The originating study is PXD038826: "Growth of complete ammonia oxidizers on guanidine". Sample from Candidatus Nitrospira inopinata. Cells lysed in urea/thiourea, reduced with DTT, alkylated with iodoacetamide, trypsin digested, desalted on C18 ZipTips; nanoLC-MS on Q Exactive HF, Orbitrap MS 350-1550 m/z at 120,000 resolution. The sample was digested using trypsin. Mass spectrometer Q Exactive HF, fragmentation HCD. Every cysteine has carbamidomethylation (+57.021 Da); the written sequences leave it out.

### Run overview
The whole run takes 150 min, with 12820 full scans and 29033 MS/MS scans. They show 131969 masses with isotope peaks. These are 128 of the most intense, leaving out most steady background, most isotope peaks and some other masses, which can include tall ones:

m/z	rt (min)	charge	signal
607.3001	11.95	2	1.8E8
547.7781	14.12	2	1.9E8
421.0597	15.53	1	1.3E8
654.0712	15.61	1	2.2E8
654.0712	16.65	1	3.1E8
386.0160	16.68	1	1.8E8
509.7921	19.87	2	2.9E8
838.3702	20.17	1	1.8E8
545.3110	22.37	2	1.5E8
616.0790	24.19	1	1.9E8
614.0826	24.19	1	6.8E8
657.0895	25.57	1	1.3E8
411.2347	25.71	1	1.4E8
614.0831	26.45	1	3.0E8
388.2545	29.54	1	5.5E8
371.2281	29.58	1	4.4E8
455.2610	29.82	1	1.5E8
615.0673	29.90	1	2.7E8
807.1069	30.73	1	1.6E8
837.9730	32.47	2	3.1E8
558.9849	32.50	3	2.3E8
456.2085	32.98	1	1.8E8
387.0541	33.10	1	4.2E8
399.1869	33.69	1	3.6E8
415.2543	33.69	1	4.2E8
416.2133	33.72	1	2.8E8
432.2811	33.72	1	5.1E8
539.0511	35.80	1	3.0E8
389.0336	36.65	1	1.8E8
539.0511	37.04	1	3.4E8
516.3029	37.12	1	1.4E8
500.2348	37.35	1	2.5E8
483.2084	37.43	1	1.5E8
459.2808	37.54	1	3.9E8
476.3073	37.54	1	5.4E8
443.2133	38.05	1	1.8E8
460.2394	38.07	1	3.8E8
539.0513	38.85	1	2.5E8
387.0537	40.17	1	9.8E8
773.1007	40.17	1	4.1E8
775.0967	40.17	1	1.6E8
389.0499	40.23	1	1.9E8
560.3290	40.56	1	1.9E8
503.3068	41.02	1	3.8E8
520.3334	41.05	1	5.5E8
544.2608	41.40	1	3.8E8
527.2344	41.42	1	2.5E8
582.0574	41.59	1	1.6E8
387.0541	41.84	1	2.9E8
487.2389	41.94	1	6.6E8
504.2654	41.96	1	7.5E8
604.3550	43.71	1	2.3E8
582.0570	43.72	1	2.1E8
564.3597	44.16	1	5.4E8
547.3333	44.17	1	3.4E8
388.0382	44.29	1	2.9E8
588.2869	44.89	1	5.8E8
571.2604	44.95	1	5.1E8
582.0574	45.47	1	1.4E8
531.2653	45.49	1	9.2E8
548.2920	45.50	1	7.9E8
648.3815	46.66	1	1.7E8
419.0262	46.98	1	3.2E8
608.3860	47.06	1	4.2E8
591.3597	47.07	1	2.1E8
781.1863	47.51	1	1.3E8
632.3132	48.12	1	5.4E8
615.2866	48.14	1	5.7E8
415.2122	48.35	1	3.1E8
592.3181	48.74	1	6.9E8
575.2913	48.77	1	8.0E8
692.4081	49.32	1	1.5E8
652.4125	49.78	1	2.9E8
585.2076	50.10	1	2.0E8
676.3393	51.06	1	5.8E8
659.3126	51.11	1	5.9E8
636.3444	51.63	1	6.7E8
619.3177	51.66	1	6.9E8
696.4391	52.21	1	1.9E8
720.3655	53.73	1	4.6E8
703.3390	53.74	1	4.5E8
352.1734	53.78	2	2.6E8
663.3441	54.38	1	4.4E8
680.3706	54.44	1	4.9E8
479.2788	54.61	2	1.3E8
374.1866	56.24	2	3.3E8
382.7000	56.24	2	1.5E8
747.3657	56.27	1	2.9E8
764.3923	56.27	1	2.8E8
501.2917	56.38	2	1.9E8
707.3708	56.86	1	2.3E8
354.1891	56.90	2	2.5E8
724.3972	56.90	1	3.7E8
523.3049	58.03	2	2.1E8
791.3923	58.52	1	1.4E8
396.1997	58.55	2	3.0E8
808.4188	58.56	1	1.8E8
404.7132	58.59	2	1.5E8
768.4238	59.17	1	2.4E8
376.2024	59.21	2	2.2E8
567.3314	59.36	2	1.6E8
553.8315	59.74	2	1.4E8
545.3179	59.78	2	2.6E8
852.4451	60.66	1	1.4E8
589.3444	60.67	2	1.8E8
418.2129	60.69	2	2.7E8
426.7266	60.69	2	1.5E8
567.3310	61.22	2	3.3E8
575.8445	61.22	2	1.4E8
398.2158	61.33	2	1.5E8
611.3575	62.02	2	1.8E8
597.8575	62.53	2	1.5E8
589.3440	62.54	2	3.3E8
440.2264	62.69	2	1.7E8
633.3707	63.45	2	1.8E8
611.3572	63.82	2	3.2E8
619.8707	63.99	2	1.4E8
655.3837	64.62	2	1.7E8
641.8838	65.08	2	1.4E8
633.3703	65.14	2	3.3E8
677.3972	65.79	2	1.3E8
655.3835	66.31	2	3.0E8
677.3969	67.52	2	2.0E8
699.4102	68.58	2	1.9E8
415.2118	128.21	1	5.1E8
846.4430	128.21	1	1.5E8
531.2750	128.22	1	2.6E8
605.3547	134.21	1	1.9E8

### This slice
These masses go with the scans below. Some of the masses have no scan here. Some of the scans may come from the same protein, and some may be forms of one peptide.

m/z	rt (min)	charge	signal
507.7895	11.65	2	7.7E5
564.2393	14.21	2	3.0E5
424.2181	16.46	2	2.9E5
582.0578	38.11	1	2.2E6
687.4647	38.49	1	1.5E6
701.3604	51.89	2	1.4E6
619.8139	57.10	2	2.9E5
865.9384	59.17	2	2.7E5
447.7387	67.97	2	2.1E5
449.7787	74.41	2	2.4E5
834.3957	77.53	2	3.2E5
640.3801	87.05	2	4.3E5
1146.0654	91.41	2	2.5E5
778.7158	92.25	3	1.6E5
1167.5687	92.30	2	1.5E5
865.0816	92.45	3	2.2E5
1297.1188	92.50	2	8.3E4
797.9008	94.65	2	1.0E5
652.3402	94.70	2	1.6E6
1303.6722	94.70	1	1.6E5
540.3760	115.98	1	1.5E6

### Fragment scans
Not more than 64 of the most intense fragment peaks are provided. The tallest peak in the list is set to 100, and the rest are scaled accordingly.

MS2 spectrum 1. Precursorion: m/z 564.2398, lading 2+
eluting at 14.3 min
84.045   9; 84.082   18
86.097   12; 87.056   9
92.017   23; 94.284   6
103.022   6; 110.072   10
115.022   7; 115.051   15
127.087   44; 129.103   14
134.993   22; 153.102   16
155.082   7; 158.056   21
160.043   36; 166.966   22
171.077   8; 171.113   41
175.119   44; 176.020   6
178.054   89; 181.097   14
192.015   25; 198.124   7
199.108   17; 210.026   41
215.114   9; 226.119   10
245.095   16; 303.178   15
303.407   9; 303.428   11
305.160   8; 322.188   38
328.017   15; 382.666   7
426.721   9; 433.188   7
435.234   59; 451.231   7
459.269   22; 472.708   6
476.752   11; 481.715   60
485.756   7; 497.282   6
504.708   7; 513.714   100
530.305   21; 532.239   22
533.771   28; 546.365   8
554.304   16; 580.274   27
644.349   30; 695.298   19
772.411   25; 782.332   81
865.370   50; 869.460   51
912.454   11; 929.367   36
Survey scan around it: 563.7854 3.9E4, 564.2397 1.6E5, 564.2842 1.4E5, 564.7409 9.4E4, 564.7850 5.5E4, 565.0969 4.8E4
Proposed peptide: TPM(ox)SDEEFR - very high, 99%
Peak identities: 513.71: y8^2+, 782.33: y6, 481.72: y8-64^2+, 865.37: y7-64, 175.12: y1, 171.11: a2, 322.19: y2, 929.37: y7, 580.27: y4, 532.24: precursor-64^2+, 695.30: y5, 199.11: b2, 181.10: b2-18, 84.05: immonium E-18, 305.16: y2-17, 504.71: y8-18^2+, 451.23: y3, 382.67: y6-18^2+

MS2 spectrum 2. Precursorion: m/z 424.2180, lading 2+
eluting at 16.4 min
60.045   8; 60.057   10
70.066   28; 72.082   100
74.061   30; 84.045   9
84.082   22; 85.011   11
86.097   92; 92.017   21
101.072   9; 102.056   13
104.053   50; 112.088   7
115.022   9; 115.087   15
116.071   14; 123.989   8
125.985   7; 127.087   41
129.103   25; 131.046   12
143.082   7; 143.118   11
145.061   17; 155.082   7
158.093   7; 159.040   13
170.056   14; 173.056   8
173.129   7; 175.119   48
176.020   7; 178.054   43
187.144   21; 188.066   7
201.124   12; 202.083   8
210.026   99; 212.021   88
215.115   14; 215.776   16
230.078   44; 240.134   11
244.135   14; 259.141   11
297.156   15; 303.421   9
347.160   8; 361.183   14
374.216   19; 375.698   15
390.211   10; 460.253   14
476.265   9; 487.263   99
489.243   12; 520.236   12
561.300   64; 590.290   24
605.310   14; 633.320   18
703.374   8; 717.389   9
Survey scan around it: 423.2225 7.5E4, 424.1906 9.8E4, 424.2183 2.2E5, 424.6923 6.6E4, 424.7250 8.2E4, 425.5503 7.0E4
Proposed peptide: (carb)-SGVTVADR - high, 85%
Peak identities: 72.08: immonium V, 561.30: y5, 175.12: y1, 74.06: immonium T, 361.18: y3, 460.25: y4, 170.06: b2-18, 131.05: b1, 259.14: a3, 717.39: y7, 60.05: immonium S, 112.09: immonium R-17, 158.09: y1-17, 188.07: b2

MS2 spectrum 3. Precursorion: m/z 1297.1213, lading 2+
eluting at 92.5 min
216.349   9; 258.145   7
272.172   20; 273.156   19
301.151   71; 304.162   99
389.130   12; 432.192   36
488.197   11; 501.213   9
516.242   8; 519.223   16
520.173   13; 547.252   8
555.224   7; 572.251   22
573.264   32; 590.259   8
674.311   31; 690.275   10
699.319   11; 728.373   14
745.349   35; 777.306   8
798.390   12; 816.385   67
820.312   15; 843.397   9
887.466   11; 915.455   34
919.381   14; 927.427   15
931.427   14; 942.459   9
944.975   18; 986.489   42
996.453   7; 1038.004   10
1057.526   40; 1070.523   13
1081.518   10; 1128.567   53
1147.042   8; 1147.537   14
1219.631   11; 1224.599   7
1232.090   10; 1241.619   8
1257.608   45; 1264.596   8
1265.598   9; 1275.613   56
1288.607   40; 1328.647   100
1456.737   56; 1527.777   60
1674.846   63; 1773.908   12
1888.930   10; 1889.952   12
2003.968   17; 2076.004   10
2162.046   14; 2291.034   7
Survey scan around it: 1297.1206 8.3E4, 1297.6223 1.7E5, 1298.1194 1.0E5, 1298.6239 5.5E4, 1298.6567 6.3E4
Proposed peptide: (carb)-SGLMSADDVFAKAEAAAVAATGPDER - high, 85%
Peak identities: 1328.65: y14, 304.16: y2, 301.15: b3, 816.39: y8, 1674.85: y17, 1527.78: y16, 1456.74: y15, 1128.57: y12, 1257.61: y13, 986.49: y10, 1288.61: precursor-17^2+, 1057.53: y11, 432.19: b4, 745.35: y7, 915.46: y9, 573.26: y5, 674.31: y6, 572.25: b6-18, 273.16: a3, 944.98: y19^2+, 2003.97: y20, 519.22: b5, 820.31: b8, 919.38: b9, 2162.05: y22, 1147.54: y23^2+ iso1, 389.13: internal SADD, 1773.91: y18, 887.47: y18^2+, 1232.09: y25^2+, 1888.93: y19, 1081.52: y22^2+, 1038.00: y21^2+, 501.21: b5-18, 590.26: b6, 516.24: y4, 1147.04: y23^2+

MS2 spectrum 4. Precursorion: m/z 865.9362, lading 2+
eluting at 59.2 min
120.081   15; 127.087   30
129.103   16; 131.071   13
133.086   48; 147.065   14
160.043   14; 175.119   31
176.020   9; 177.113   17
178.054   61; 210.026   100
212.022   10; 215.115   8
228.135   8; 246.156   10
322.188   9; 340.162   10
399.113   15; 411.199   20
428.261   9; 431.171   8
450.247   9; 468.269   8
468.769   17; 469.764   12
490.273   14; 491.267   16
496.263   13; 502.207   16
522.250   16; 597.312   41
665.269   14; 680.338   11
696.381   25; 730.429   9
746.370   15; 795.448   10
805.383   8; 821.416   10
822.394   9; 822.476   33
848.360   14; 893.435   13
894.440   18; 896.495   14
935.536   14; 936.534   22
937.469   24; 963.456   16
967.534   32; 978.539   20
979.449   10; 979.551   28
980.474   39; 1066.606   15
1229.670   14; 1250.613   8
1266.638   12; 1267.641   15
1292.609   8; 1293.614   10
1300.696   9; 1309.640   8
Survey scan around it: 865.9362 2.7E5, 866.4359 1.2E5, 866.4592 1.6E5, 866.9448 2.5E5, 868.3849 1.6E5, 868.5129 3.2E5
Proposed peptide: (carb)-VAGCAYVATVVPNNPR - high, 85%
Peak identities: 597.31: y5, 967.53: y9, 175.12: y1, 696.38: y6, 502.21: b5, 1066.61: y10, 1229.67: y11, 896.50: y8, 665.27: b6, 795.45: y7, 1300.70: y12, 431.17: b4

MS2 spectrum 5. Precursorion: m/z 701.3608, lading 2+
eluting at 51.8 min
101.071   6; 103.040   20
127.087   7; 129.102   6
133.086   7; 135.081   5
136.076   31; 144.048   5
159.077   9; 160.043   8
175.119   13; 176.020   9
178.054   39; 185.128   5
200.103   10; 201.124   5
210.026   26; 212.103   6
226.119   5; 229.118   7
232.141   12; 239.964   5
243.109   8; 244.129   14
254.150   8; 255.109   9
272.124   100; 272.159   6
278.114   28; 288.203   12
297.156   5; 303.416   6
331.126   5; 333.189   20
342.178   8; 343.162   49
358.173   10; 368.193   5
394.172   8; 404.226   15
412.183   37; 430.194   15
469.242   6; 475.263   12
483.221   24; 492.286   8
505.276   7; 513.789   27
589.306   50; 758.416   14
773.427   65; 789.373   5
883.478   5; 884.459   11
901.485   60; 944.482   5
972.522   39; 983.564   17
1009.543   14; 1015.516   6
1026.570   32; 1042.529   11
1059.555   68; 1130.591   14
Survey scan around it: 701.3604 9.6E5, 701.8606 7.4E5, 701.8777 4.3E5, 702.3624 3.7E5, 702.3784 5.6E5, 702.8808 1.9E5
Proposed peptide: (carb)-DLASAQAINAATGR - high, 90%
Peak identities: 272.12: b2, 1059.56: y11, 773.43: y8, 901.49: y9, 589.31: y6, 343.16: b3, 972.52: y10, 412.18: b4-18, 483.22: b5-18, 333.19: y3, 404.23: y4, 430.19: b4, 1130.59: y12, 244.13: a2, 175.12: y1, 475.26: y5, 232.14: y2, 884.46: y9-17, 1042.53: y11-17, 200.10: internal AQ, 358.17: internal ASAQ, 159.08: internal AS, 254.15: internal LAS-18, 272.16: internal LAS, 101.07: immonium Q, 185.13: internal LA, 883.48: y9-18

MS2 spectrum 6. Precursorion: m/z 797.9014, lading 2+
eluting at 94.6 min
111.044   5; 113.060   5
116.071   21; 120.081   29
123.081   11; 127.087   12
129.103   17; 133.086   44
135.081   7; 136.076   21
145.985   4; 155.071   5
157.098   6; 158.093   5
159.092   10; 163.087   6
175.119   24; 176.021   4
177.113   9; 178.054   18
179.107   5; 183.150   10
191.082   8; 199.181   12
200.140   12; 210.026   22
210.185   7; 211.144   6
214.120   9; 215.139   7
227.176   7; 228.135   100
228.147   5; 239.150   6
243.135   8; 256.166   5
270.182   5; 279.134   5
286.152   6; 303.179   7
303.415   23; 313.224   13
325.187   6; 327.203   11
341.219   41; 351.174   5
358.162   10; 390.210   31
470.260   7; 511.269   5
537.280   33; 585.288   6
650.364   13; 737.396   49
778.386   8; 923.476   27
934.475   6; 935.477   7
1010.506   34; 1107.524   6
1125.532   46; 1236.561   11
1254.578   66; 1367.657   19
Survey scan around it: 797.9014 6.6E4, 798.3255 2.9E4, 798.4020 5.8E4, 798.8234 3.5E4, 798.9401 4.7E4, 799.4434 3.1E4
Proposed peptide: (carb)-ALIEDSWSIFSQR - high, 90%
Peak identities: 228.14: b2, 1254.58: y10, 737.40: y6, 1125.53: y9, 341.22: b3, 1010.51: y8, 537.28: y4, 390.21: y3, 120.08: immonium F, 923.48: y7, 175.12: y1, 1367.66: y11, 650.36: y5, 313.22: a3, 199.18: internal LI-28, 200.14: a2, 1236.56: y10-18, 358.16: internal IED, 159.09: immonium W, 243.14: internal IE, 227.18: internal LI, 215.14: internal IE-28, 303.18: y2, 470.26: b4, 286.15: y2-17, 585.29: b5, 1107.52: y9-18, 158.09: y1-17

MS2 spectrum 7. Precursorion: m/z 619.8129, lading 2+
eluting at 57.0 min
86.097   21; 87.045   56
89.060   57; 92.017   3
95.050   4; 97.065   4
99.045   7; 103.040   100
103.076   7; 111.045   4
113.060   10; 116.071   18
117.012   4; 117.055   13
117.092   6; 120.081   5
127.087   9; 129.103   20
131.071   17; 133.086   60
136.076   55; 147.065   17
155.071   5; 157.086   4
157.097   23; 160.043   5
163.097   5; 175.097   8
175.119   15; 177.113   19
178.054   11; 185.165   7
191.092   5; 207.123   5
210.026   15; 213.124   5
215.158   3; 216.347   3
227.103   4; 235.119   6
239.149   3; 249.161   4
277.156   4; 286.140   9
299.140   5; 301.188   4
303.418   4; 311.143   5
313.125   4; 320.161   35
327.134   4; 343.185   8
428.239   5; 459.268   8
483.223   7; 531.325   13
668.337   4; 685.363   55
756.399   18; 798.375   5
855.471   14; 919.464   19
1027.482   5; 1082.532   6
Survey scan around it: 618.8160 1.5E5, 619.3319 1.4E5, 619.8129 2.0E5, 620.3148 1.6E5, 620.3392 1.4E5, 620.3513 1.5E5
Proposed peptide: (carb)-LYYAPEGQVR - high, 85%
Peak identities: 136.08: immonium Y, 685.36: y6, 320.16: b2, 157.10: b1, 86.10: immonium L/I, 129.10: a1, 919.46: y8, 756.40: y7, 175.12: y1, 343.19: y6^2+, 459.27: y4, 483.22: b3, 1082.53: y9, 668.34: y6-17

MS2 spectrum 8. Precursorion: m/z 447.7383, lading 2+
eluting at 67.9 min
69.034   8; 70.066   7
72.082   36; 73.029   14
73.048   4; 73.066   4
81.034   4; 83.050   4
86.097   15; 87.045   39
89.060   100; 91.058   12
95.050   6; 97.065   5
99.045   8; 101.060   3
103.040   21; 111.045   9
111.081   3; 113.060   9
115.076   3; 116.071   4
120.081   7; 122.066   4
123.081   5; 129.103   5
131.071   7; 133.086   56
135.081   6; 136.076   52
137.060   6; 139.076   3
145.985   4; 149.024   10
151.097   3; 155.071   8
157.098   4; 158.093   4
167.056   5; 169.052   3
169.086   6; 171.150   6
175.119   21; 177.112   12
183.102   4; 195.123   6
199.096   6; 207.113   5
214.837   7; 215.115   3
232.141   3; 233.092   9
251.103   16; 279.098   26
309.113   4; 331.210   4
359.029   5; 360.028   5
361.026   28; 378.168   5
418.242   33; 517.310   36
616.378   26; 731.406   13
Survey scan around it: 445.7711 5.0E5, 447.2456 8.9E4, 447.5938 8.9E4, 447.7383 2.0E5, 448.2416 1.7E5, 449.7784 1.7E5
Proposed peptide: YDVVSVGR - very high, 99%
Peak identities: 136.08: immonium Y, 517.31: y5, 72.08: immonium V, 418.24: y4, 279.10: b2, 616.38: y6, 175.12: y1, 251.10: a2, 731.41: y7, 378.17: b3, 331.21: y3, 158.09: y1-17, 232.14: y2, 215.12: y2-17

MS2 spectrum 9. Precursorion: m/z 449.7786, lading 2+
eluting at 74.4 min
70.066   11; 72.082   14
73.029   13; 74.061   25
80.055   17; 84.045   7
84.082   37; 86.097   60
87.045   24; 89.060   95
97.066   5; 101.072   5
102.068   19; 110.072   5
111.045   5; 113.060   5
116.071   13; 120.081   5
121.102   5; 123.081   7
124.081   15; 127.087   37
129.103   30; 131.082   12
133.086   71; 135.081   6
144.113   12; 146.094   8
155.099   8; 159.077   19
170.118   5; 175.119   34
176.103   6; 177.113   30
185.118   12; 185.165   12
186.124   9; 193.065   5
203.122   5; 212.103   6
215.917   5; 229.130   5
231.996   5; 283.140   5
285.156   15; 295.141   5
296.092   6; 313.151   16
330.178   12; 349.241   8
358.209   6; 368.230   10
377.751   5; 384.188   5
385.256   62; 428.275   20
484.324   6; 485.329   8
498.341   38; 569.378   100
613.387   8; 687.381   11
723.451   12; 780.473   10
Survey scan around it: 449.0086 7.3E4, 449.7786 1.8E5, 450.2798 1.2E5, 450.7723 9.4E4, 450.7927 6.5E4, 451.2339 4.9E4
Proposed peptide: TGK(carb)ALPLR - moderate, 75%; (carb)-TGKALPLR - very low, 15%
Same sequence; the site is what is uncertain.
Peak identities (best match): 569.38: y5, 385.26: y3, 86.10: immonium L/I, 498.34: y4, 175.12: y1, 74.06: a1, 159.08: b2, 313.15: b3-17, 330.18: b3, 723.45: y6-17, 131.08: a2, 70.07: immonium P, 780.47: y7-17, 368.23: y3-17, 384.19: b4-17

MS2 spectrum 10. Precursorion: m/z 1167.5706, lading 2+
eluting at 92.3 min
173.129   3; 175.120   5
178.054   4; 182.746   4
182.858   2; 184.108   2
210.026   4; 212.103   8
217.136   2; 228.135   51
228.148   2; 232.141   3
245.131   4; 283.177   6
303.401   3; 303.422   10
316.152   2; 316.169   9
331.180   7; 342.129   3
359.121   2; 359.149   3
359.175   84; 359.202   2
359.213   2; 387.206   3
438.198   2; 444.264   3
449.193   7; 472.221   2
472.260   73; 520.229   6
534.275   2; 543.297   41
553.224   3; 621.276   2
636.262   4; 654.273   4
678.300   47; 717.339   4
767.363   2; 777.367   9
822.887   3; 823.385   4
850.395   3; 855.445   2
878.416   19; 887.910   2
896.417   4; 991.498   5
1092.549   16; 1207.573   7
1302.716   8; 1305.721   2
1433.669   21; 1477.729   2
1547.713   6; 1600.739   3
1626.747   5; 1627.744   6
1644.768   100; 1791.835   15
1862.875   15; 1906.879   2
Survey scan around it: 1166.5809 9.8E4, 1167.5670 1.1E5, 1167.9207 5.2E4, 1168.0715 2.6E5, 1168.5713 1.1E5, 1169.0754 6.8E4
Proposed peptide: (carb)-LAMIAFPNPEDTITVGTAGCGR - high, 90%
Peak identities: 1644.77: y16, 359.18: b3, 472.26: b4, 228.14: b2, 678.30: y7, 543.30: b5, 1433.67: y14, 878.42: y9, 1092.55: y11, 1862.88: y18, 1791.84: y17, 777.37: y8, 316.17: internal AMI, 212.10: internal PN, 449.19: y4, 331.18: a3, 1207.57: y12, 1627.74: y16-17, 520.23: y5, 1547.71: y15, 1626.75: y16-18, 175.12: y1, 991.50: y10, 896.42: y17^2+, 717.34: y14^2+, 245.13: internal MI, 823.39: y16^2+ iso1, 654.27: internal PNPEDT, 553.22: internal PNPED, 387.21: internal AMIA, 444.26: a4, 822.89: y16^2+, 232.14: y2, 342.13: internal PED, 438.20: internal PNPE, 621.28: y6, 217.14: internal MI-28, 887.91: y17-17^2+, 184.11: internal PN-28

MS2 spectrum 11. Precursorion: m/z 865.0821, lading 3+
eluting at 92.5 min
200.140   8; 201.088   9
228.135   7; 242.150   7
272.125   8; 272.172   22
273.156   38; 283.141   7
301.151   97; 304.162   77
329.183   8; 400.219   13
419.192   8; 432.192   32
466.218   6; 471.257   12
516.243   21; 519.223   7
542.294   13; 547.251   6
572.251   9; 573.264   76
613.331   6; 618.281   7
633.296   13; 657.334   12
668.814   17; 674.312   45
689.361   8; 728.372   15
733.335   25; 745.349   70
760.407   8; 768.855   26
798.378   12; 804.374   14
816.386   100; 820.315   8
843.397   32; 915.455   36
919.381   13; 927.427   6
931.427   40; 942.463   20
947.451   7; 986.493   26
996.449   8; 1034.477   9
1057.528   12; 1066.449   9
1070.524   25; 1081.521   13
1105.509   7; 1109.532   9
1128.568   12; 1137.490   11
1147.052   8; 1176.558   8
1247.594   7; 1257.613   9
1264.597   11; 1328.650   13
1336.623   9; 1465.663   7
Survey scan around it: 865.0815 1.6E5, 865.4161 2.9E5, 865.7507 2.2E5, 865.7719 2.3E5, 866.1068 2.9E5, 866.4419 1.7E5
The same neutral mass as scan 3, in a different charge state and at about the same time. The peaks in common include scan 3's y9, y10, y11, y12, y13, y14, y22^2+ and y23^2+.
Proposed peptide: (carb)-SGLMSADDVFAKAEAAAVAATGPDER - high, 85%
Peak identities: 816.39: y8, 301.15: b3, 304.16: y2, 573.26: y5, 745.35: y7, 674.31: y6, 273.16: a3, 915.46: y9, 432.19: b4, 768.86: b15^2+, 986.49: y10, 733.34: b14^2+, 516.24: y4, 668.81: b13^2+, 804.37: b16^2+, 633.30: b12^2+, 1081.52: y22^2+, 400.22: internal AKAE, 1328.65: y14, 919.38: b9, 798.38: y8-18, 1057.53: y11, 1128.57: y12, 1137.49: b11, 572.25: b6-18, 201.09: internal AE, 1257.61: y13, 1336.62: b13, 1066.45: b10, 820.32: b8, 200.14: internal AK, 1147.05: y23^2+, 272.13: internal AEA, 329.18: internal KAE, 419.19: y3, 242.15: internal AAV, 1465.66: b14, 519.22: b5, 283.14: b3-18

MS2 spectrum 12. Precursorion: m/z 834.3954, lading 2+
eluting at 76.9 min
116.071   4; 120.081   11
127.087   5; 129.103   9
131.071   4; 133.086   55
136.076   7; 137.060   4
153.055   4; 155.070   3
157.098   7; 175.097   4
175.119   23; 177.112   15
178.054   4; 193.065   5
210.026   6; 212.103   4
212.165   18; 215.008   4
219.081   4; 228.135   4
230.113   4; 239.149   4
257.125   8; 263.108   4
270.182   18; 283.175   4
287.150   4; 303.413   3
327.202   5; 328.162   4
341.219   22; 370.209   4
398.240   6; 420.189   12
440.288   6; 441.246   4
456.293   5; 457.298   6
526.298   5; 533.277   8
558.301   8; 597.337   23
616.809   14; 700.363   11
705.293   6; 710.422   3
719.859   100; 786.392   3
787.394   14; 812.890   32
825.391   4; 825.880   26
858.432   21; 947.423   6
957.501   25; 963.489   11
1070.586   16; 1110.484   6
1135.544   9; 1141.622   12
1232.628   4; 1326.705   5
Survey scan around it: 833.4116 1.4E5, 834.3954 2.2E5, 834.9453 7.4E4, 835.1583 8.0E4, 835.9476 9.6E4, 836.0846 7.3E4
Proposed peptide: (carb)-ADFRGDLEYPTNAR - very low, 30%
Peak identities: 719.86: y12^2+, 825.88: precursor-17^2+, 175.12: y1, 963.49: y8, 120.08: immonium F, 1135.54: y10, 558.30: y5, 136.08: immonium Y, 947.42: b8, 705.29: b6, 1110.48: b9, 825.39: precursor-18^2+

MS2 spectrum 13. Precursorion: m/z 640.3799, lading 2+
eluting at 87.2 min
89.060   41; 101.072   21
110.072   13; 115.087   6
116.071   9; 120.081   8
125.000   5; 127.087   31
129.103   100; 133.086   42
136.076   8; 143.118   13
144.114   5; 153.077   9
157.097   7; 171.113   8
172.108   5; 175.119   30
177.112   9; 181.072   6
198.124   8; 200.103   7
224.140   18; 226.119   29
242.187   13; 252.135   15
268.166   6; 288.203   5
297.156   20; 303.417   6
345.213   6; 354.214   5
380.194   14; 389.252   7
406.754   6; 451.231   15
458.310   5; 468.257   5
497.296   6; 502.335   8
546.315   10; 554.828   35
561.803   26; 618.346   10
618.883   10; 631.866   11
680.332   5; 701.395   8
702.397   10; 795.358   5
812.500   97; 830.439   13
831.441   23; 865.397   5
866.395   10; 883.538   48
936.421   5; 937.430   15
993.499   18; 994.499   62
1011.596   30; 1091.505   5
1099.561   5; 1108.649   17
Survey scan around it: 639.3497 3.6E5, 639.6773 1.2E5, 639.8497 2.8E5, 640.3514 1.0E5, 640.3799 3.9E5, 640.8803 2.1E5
Proposed peptide: (carb)-KPQAPNVLTLR - low, 60%; K(carb)PQAPNVLTLR - very low, 30%
Same sequence; the site is what is uncertain.
Peak identities (best match): 812.50: y7, 883.54: y8, 554.83: y10^2+, 1011.60: y9, 175.12: y1, 101.07: immonium Q, 297.16: internal PQA, 1108.65: y10, 451.23: b4-17, 252.14: b2-17, 380.19: b3-17, 631.87: precursor-17^2+, 546.32: y10-17^2+, 502.34: y4, 389.25: y3, 406.75: y7^2+, 497.30: y9-18^2+, 288.20: y2, 172.11: b1, 468.26: b4, 144.11: a1

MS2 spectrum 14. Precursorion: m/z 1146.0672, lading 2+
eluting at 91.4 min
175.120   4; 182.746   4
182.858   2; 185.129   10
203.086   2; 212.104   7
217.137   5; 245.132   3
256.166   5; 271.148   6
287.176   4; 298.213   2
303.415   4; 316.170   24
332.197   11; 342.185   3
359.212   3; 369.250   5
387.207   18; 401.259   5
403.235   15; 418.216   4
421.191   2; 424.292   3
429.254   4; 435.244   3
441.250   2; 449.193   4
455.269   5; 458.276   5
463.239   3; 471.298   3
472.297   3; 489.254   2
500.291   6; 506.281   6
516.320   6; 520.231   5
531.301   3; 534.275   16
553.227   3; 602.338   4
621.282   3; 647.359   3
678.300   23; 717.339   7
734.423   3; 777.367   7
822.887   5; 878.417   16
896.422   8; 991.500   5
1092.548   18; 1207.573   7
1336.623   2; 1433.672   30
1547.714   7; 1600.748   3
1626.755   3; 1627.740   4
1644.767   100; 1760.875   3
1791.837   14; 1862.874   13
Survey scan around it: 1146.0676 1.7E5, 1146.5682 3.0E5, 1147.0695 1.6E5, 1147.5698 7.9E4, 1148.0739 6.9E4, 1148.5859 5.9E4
Relative to scan 10, this peptide measures about 43.01 Da lighter. The peaks in common include scan 10's y14, y14^2+, y15, y16, y16^2+, y17, y17^2+ and y18. Moved by the same mass: that scan's b2 to 185.13, b3 to 316.17, b4 to 429.25, b5 to 500.29.
Proposed peptide: LAMIAFPNPEDTITVGTAGCGR - very high, 99%
Peak identities: 1644.77: y16, 1433.67: y14, 316.17: b3, 678.30: y7, 387.21: internal AMIA, 1092.55: y11, 878.42: y9, 1791.84: y17, 1862.87: y18, 332.20: internal IAF, 185.13: b2, 896.42: y17^2+, 717.34: y14^2+, 777.37: y8, 1547.71: y15, 1207.57: y12, 212.10: internal PN, 500.29: b5, 217.14: internal MI-28, 991.50: y10, 822.89: y16^2+, 520.23: y5, 401.26: a4, 449.19: y4, 429.25: b4, 175.12: y1, 1627.74: y16-17, 463.24: internal MIAF, 472.30: a5, 647.36: b6, 553.23: internal PNPED, 245.13: internal MI, 621.28: y6, 1626.76: y16-18, 1336.62: y13, 203.09: internal AM

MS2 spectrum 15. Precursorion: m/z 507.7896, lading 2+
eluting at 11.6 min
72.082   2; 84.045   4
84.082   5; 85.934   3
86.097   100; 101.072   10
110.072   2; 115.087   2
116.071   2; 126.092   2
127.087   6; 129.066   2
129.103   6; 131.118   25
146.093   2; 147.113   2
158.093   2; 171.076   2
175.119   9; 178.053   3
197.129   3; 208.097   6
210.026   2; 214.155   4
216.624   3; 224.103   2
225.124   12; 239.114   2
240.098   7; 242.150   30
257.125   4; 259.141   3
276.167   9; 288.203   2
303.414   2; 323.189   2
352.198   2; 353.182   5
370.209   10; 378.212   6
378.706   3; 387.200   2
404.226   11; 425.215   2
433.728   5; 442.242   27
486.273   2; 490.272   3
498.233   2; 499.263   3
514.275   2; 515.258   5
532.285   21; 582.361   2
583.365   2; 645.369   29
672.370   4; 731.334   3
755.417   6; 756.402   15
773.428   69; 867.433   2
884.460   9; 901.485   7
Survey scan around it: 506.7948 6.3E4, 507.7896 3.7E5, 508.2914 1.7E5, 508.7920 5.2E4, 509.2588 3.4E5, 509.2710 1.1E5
Proposed peptide: IQQLQQTR - very high, 99%
Peak identities: 86.10: immonium L/I, 773.43: y6, 242.15: b2, 645.37: y5, 442.24: y7-18^2+, 532.29: y4, 756.40: y6-17, 225.12: b2-17, 404.23: y3, 101.07: immonium Q, 370.21: b3, 884.46: y7-17, 175.12: y1, 276.17: y2, 901.49: y7, 755.42: y6-18, 378.21: y6-18^2+, 353.18: b3-17, 515.26: y4-17, 257.13: internal QQ, 84.05: immonium Q-17, 214.16: a2, 259.14: y2-17, 378.71: y6-17^2+, 387.20: y3-17, 323.19: y5^2+, 158.09: y1-17, 514.28: y4-18, 352.20: b3-18

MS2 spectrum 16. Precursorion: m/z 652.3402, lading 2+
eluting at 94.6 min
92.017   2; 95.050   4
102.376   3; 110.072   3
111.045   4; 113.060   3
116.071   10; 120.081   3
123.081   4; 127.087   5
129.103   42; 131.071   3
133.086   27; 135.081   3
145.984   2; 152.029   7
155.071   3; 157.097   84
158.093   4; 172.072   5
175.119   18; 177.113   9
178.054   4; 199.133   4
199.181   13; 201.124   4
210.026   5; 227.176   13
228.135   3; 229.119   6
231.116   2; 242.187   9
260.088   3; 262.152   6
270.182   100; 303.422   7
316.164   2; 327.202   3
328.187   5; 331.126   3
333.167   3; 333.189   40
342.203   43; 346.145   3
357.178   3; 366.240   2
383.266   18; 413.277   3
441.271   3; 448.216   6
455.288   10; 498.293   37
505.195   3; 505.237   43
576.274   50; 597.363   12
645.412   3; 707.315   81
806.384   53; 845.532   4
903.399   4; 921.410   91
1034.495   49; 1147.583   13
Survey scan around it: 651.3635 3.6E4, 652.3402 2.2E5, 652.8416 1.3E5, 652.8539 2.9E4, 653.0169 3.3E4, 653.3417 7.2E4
Proposed peptide: (carb)-LLLDVMAGDASR - high, 90%
Peak identities: 270.18: b2, 921.41: y9, 157.10: b1, 707.32: y7, 806.38: y8, 576.27: y6, 1034.50: y10, 342.20: internal LLD, 505.24: y5, 129.10: a1, 333.19: y3, 498.29: b4, 383.27: b3, 175.12: y1, 1147.58: y11, 227.18: internal LL, 199.18: internal LL-28, 597.36: b5, 242.19: a2, 229.12: internal LD, 448.22: y4, 262.15: y2, 328.19: internal LDV, 903.40: y9-18, 158.09: y1-17, 201.12: internal LD-28, 441.27: internal LLDV, 346.15: internal DVM, 331.13: internal GDAS, 316.16: y3-17, 231.12: internal VM

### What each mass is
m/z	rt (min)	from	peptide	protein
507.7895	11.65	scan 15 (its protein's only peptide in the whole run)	IQQLQQTR	fkpA (rests on one peptide)
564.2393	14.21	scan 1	TPM(ox)SDEEFR	zwf
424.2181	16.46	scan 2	(carb)-SGVTVADR	Virulence plasmid A protein (A0A0S4KRL0)
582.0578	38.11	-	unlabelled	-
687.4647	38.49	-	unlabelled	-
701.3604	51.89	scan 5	(carb)-DLASAQAINAATGR	zwf
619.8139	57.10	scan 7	(carb)-LYYAPEGQVR	Uncharacterized protein (A0A0S4KYC8)
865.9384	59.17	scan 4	(carb)-VAGCAYVATVVPNNPR	forB
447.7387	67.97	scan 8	YDVVSVGR	YokE-like PH domain-containing protein (A0A0S4KWS4)
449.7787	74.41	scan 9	TGK(carb)ALPLR (site uncertain)	zwf
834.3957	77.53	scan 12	(carb)-ADFRGDLEYPTNAR (only a guess)	Uncharacterized protein (A0A0S4KW47), if the peptide is right
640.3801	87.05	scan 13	(carb)-KPQAPNVLTLR (site uncertain)	zwf
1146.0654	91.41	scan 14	LAMIAFPNPEDTITVGTAGCGR	forB
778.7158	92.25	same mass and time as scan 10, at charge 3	(carb)-LAMIAFPNPEDTITVGTAGCGR	forB
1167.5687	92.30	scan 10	(carb)-LAMIAFPNPEDTITVGTAGCGR	forB
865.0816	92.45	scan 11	(carb)-SGLMSADDVFAKAEAAAVAATGPDER	YokE-like PH domain-containing protein (A0A0S4KWS4)
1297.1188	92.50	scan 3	(carb)-SGLMSADDVFAKAEAAAVAATGPDER	YokE-like PH domain-containing protein (A0A0S4KWS4)
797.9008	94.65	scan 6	(carb)-ALIEDSWSIFSQR	zwf
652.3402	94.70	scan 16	(carb)-LLLDVMAGDASR	zwf
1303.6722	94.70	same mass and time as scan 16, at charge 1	(carb)-LLLDVMAGDASR	zwf
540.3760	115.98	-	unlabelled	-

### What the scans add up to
- Scans 1, 5, 6, 9, 13 and 16: 6 peptides of Glucose-6-phosphate 1-dehydrogenase (zwf, A0A0S4KSH0, Candidatus Nitrospira). These scans cover residues 68-76, 90-102, 181-194, 366-373, 395-405 and 451-462 of its 518 residues.
- Scans 3, 8 and 11: 2 peptides of YokE-like PH domain-containing protein (NITINOP_1903, A0A0S4KWS4, Candidatus Nitrospira). These scans cover residues 2-27 and 91-98 of its 160 residues.
- Scans 4, 10 and 14: 2 peptides of 2-oxoglutarate:ferredoxin oxidoredutase beta subunit (forB, A0A0S4KU70, Candidatus Nitrospira). These scans cover residues 62-83 and 197-212 of its 300 residues.